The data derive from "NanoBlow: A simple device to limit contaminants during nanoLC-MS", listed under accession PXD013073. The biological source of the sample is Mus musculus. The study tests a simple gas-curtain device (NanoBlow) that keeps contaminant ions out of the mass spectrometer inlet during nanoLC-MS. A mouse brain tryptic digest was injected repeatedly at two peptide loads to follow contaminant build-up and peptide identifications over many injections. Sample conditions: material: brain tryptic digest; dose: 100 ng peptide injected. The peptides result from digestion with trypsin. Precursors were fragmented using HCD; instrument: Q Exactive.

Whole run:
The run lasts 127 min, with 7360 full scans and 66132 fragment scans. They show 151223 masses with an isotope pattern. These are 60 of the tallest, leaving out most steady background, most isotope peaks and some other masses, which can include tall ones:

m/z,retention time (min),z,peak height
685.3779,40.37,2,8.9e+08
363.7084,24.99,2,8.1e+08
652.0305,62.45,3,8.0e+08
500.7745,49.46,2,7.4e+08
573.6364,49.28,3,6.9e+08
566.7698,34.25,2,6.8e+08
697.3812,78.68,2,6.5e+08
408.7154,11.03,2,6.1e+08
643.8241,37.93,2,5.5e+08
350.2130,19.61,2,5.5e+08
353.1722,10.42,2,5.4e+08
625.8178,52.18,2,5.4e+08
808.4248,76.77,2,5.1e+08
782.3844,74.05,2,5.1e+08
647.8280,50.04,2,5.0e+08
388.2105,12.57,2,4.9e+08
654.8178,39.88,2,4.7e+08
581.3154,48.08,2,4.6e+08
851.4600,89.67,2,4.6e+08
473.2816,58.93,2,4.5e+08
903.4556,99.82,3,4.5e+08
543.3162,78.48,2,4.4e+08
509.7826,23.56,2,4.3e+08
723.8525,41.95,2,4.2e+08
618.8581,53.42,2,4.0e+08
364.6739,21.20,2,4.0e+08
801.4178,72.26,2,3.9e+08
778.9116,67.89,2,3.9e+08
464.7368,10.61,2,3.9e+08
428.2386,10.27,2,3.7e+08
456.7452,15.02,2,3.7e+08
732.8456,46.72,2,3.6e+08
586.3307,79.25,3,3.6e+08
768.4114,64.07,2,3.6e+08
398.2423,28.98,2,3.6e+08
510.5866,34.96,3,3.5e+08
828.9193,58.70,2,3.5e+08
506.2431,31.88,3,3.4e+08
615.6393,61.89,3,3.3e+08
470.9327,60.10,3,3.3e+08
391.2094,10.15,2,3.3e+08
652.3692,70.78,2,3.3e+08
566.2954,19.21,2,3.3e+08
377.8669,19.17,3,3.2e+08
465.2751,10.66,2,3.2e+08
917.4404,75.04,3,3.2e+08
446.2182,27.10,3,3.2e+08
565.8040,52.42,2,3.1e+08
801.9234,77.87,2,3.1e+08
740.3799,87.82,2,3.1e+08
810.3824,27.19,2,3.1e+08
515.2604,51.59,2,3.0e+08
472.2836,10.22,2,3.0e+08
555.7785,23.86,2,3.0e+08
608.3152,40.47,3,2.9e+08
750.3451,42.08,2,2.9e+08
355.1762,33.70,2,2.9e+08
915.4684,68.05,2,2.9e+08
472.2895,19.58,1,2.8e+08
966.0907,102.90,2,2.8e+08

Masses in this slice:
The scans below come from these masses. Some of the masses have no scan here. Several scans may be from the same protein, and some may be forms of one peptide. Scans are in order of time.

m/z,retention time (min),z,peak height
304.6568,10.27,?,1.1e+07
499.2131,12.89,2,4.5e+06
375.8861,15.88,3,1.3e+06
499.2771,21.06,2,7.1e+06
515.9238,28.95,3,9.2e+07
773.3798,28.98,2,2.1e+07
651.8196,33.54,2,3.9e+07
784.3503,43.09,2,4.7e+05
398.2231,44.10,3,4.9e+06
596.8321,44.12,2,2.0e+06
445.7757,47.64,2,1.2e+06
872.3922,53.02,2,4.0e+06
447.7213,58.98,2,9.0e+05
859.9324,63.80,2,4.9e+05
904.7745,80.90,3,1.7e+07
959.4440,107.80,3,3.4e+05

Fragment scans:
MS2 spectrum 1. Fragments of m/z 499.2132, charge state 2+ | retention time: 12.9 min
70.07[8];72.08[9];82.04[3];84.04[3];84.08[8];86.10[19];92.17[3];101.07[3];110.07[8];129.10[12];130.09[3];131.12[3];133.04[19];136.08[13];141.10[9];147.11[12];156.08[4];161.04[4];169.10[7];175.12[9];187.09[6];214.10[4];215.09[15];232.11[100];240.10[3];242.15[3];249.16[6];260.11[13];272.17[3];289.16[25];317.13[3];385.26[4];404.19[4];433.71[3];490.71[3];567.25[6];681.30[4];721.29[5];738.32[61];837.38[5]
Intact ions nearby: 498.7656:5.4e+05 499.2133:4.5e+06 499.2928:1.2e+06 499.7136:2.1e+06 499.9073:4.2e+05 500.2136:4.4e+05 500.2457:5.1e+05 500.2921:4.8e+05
Matched peaks:
ion	m/z
y1	175.12
y2	289.16
y3	404.19
y4	567.25
y5	681.30
y6	738.32
y7	837.38
b2	260.11
b3	317.13
y6-NH3	721.29
a1	133.04
a2	232.11
V immonium	72.08
Y immonium	136.08
Best candidate: C(+57.02)VGNYDNR [almost certain, 99%]
Source protein: cAMP-dependent protein kinase type II-beta regulatory subunit (Prkar2b, P31324)

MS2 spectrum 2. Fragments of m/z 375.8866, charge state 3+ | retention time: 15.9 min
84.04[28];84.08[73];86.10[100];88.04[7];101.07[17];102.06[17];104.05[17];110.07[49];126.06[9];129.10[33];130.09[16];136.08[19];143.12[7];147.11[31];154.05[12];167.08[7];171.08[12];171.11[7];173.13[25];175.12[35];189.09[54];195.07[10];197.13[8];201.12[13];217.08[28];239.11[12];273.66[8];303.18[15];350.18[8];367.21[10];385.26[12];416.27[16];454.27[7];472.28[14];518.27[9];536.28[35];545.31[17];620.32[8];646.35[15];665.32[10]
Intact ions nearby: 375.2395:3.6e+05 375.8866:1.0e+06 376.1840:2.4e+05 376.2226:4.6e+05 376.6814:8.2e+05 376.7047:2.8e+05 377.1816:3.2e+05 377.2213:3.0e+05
Matched peaks:
ion	m/z
y1	175.12
y2	303.18
y4	545.31
y5	646.35
b3	367.21
b3-NH3	350.18
E-H2O immonium	84.04
K-NH3 immonium	84.08
L/I immonium	86.10
Q immonium	101.07
E immonium	102.06
H immonium	110.07
Best candidate: KTHLTELQR [almost certain, 99%]
Source protein: 2-oxoglutarate dehydrogenase complex component E1 (Ogdh, Q60597)

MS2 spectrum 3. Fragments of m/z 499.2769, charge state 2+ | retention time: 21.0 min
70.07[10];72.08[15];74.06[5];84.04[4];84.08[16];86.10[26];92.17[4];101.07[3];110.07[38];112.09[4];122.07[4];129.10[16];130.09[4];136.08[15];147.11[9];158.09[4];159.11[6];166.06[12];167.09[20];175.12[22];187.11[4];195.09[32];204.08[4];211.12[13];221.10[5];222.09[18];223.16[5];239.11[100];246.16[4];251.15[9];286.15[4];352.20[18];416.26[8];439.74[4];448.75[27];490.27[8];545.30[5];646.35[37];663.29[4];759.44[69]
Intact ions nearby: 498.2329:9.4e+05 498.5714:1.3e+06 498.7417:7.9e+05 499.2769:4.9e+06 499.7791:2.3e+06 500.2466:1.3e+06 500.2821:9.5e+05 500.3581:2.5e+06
Relative to scan 2, this peptide measures about 128.10 Da lighter. Shared peaks include scan 2's y1, y4 and y5. Moved by the same mass: scan 2's b3 to 239.11 (b2 here).
Matched peaks:
ion	m/z
y1	175.12
y3	416.26
y4	545.30
y5	646.35
y6	759.44
y7^2	448.75
b2	239.11
b3	352.20
y1-NH3	158.09
y2-NH3	286.15
y7-H2O^2	439.74
b2-H2O	221.10
a1	74.06
a2	211.12
prec-H2O^2	490.27
internal HL-CO	223.16
internal HL	251.15
E-H2O immonium	84.04
L/I immonium	86.10
Q immonium	101.07
H immonium	110.07
R-NH3 immonium	112.09
Best candidate: THLTELQR [almost certain, 99%]
Source protein: 2-oxoglutarate dehydrogenase complex component E1 (Ogdh, Q60597)

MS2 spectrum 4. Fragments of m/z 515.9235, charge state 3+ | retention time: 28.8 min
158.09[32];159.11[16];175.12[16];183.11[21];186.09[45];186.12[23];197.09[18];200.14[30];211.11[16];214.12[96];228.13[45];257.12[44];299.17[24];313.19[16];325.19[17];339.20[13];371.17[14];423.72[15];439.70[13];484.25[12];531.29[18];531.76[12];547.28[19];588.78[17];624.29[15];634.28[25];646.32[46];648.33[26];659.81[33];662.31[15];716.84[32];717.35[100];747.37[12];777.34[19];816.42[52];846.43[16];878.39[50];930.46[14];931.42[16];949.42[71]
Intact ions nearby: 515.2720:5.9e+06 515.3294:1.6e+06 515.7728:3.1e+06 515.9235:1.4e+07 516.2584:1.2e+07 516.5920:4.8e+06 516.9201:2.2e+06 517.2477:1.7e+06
Matched peaks:
ion	m/z
y4	547.28
y5	662.31
y6	777.34
y7	878.39
y7^2	439.70
y8	949.42
y9^2	531.76
y10^2	588.78
y11^2	624.29
y12^2	659.81
y13^2	716.84
b2	228.13
b3	299.17
b5	484.25
y8-H2O	931.42
b2-NH3	211.11
a2	200.14
internal NAA	257.12
internal NAAN	371.17
Best candidate: INAANIATDDERDK [almost certain, 99%]
Source protein: Sodium/potassium-transporting ATPase subunit beta-2 (Atp1b2, P14231)

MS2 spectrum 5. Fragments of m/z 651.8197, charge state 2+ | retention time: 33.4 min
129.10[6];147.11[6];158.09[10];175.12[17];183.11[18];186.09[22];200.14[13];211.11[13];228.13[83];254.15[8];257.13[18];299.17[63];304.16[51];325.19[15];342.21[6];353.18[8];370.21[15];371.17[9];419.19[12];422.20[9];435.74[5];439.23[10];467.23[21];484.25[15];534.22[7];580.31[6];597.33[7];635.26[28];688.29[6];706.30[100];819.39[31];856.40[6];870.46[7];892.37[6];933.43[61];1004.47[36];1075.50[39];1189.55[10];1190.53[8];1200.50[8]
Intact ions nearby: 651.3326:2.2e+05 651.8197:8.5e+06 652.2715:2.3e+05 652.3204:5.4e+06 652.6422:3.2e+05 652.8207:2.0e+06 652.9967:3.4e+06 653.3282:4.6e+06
Against scan 4, the neutral mass is about 243.12 Da lighter. The peaks in common include that scan's b2, b3 and b5. Moved by the same mass: that scan's y4 to 304.16 (y2 here), y5 to 419.19 (y3 here), y6 to 534.22 (y4 here), y7 to 635.26 (y5 here), y8 to 706.30 (y6 here).
Matched peaks:
ion	m/z
y1	175.12
y2	304.16
y3	419.19
y4	534.22
y5	635.26
y6	706.30
y7	819.39
y8	933.43
y9	1004.47
y10	1075.50
y11	1189.55
b2	228.13
b3	299.17
b4	370.21
b5	484.25
b6	597.33
y1-NH3	158.09
y6-H2O	688.29
b2-NH3	211.11
b4-NH3	353.18
b6-NH3	580.31
a2	200.14
a4	342.21
internal NA	186.09
internal NAA	257.13
internal NAAN	371.17
Best candidate: INAANIATDDER [almost certain, 99%]
Source protein: Sodium/potassium-transporting ATPase subunit beta-2 (Atp1b2, P14231)

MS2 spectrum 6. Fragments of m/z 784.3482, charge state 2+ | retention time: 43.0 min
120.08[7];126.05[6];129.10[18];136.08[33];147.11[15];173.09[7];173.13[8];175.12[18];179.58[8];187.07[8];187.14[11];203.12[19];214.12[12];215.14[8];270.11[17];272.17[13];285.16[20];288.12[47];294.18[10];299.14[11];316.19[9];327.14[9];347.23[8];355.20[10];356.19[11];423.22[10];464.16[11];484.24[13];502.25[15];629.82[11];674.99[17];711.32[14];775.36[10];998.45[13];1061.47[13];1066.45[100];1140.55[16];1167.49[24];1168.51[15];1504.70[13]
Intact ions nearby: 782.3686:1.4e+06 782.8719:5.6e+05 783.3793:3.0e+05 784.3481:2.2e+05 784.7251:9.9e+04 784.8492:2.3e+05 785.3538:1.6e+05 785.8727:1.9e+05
Matched peaks:
ion	m/z
y1	147.11
y2	294.18
y3	423.22
y5	711.32
y8	1066.45
y9	1167.49
b2	187.07
b3	288.12
b5	502.25
y1-H2O	129.10
b3-H2O	270.11
b5-H2O	484.24
internal TL-CO	187.14
internal TL	215.14
internal TLT	316.19
F immonium	120.08
Best candidate: ADTLTPEEC(+57.02)QQ(+0.98)FK [highly likely, 95%]
Source protein: Septin-7 (Septin7, O55131)

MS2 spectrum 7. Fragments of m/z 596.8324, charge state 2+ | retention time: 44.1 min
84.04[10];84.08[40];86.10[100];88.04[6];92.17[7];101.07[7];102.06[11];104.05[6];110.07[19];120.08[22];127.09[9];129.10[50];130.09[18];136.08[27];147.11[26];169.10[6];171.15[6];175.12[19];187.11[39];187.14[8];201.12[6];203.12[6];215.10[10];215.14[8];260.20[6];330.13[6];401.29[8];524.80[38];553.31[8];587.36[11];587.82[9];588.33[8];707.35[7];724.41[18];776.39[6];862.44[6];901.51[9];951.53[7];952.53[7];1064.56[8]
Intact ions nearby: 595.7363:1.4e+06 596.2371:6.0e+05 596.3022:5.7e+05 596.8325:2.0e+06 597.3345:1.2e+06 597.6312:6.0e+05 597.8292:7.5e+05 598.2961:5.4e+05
Matched peaks:
ion	m/z
y1	175.12
y3	401.29
y5	587.36
y6	724.41
y9	951.53
y10^2	524.80
y11^2	553.31
prec-H2O^2	587.82
L/I immonium	86.10
D immonium	88.04
H immonium	110.07
y9 isotope	952.53
Best candidate: SGPGGLHADLLR [almost certain, 99%]
Source protein: Succinate-semialdehyde dehydrogenase, mitochondrial (Aldh5a1, Q8BWF0)

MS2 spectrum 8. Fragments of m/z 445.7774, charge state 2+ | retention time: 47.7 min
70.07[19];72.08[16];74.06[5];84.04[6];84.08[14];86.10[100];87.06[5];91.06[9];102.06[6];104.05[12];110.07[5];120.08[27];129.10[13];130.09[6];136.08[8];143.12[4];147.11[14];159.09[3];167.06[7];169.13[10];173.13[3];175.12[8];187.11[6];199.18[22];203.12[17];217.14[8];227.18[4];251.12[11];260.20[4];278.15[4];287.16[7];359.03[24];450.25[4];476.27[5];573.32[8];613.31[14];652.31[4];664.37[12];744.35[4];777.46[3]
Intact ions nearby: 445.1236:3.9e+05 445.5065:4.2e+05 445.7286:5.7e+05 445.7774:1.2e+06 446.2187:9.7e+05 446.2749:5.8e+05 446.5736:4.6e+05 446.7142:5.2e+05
Matched peaks:
ion	m/z
y1	147.11
y2	278.15
y6	664.37
y7	777.46
b2	227.18
y1-H2O	129.10
y1-NH3	130.09
a2	199.18
T immonium	74.06
K-NH3 immonium	84.08
L/I immonium	86.10
M immonium	104.05
Best candidate: IITTLAMK [almost certain, 98%]
Source protein: Fibronectin type III and SPRY domain-containing protein 1 (Fsd1, Q7TPM6)

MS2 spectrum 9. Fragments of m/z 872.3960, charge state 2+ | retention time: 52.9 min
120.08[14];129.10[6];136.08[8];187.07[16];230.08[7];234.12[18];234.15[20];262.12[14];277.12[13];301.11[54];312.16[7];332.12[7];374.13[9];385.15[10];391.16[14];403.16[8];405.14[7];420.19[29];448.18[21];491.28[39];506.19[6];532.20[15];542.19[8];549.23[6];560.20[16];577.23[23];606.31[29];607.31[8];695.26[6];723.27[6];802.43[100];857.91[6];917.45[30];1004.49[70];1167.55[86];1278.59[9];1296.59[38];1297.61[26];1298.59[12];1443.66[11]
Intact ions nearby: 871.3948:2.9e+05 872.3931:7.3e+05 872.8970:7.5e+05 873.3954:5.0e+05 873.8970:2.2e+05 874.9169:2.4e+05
Matched peaks:
ion	m/z
y2	234.15
y5	491.28
y6	606.31
y8	802.43
y9	917.45
y10	1004.49
y11	1167.55
y12	1296.59
y13	1443.66
b2	187.07
b3	301.11
b4	448.18
b5	577.23
y1-H2O	129.10
y12-H2O	1278.59
b5-NH3	560.20
b6-NH3	723.27
a4	420.19
internal DN	230.08
internal NF-CO	234.12
internal NF	262.12
internal FE	277.12
internal DPV	312.16
internal NFE	391.16
internal DNFE	506.19
F immonium	120.08
Y immonium	136.08
Best candidate: ADNFEYSDPVDGSISK [almost certain, 99%]
Source protein: Phosphoglucomutase-1 (Pgm1, Q9D0F9)

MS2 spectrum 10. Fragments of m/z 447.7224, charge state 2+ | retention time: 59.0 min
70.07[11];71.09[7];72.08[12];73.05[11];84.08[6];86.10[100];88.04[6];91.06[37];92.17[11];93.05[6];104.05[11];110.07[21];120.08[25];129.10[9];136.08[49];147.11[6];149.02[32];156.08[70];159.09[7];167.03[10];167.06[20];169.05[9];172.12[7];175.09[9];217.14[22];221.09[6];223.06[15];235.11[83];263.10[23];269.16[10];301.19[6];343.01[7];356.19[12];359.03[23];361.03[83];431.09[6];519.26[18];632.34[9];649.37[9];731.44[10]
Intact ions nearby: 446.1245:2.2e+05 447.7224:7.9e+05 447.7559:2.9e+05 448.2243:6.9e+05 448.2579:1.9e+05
Matched peaks:
ion	m/z
y1	156.08
y2	269.16
y3	356.19
y4	519.26
y5	632.34
b2	263.10
a1	88.04
a2	235.11
L/I immonium	86.10
H immonium	110.07
F immonium	120.08
Y immonium	136.08
Best candidate: DFIYSLH [almost certain, 98%]
Source protein: Transmembrane protein 65 (Tmem65, Q4VAE3)

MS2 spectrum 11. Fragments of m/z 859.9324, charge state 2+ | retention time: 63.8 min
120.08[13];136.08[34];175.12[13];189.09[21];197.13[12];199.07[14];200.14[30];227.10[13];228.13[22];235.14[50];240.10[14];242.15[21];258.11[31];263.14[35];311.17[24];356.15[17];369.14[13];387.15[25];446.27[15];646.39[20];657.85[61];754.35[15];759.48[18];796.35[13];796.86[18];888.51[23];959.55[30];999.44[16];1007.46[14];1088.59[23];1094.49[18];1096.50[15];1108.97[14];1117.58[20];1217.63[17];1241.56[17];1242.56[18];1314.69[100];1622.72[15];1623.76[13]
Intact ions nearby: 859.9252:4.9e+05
Matched peaks:
ion	m/z
y1	175.12
y4	446.27
y6	646.39
y7	759.48
y8	888.51
y9	959.55
y10	1088.59
y11	1217.63
y12	1314.69
y12^2	657.85
b2	189.09
b3-H2O	258.11
b4-H2O	387.15
internal EP	227.10
internal EPE	356.15
Best candidate: STSEPEEAELSLSLAR [almost certain, 99%]
Source protein: LysM and putative peptidoglycan-binding domain-containing protein 2 (Lysmd2, Q9D7V2)

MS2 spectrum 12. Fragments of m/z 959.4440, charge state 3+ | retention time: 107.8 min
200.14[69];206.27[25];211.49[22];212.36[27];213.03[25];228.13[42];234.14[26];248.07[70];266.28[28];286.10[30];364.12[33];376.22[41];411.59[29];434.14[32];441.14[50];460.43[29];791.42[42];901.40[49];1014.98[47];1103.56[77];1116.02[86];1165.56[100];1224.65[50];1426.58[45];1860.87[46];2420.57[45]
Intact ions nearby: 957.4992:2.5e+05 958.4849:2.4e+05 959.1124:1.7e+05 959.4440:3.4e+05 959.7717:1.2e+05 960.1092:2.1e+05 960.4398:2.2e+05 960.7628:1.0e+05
Matched peaks: -
Best candidate: unidentified

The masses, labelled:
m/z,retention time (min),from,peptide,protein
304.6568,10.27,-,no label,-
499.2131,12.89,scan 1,C(+57.02)VGNYDNR,Prkar2b
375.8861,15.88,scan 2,KTHLTELQR,Ogdh
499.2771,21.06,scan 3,THLTELQR,Ogdh
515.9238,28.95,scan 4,INAANIATDDERDK,Atp1b2
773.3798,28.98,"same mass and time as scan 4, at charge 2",INAANIATDDERDK,Atp1b2
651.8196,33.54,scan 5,INAANIATDDER,Atp1b2
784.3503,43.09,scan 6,ADTLTPEEC(+57.02)QQ(+0.98)FK,Septin7
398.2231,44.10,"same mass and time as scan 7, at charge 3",SGPGGLHADLLR,Aldh5a1
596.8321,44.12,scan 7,SGPGGLHADLLR,Aldh5a1
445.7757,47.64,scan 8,IITTLAMK,Fsd1
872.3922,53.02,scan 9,ADNFEYSDPVDGSISK,Pgm1
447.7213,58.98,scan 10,DFIYSLH,Tmem65
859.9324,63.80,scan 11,STSEPEEAELSLSLAR,Lysmd2
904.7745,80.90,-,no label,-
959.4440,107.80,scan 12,no label,-

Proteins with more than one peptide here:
- Scans 2 and 3: 2 peptides of 2-oxoglutarate dehydrogenase complex component E1 (Ogdh, Q60597). These scans cover residues 1000-1008 of its 1023 residues.
- Scans 4 and 5: 2 peptides of Sodium/potassium-transporting ATPase subunit beta-2 (Atp1b2, P14231). These scans cover residues 263-276 of its 290 residues.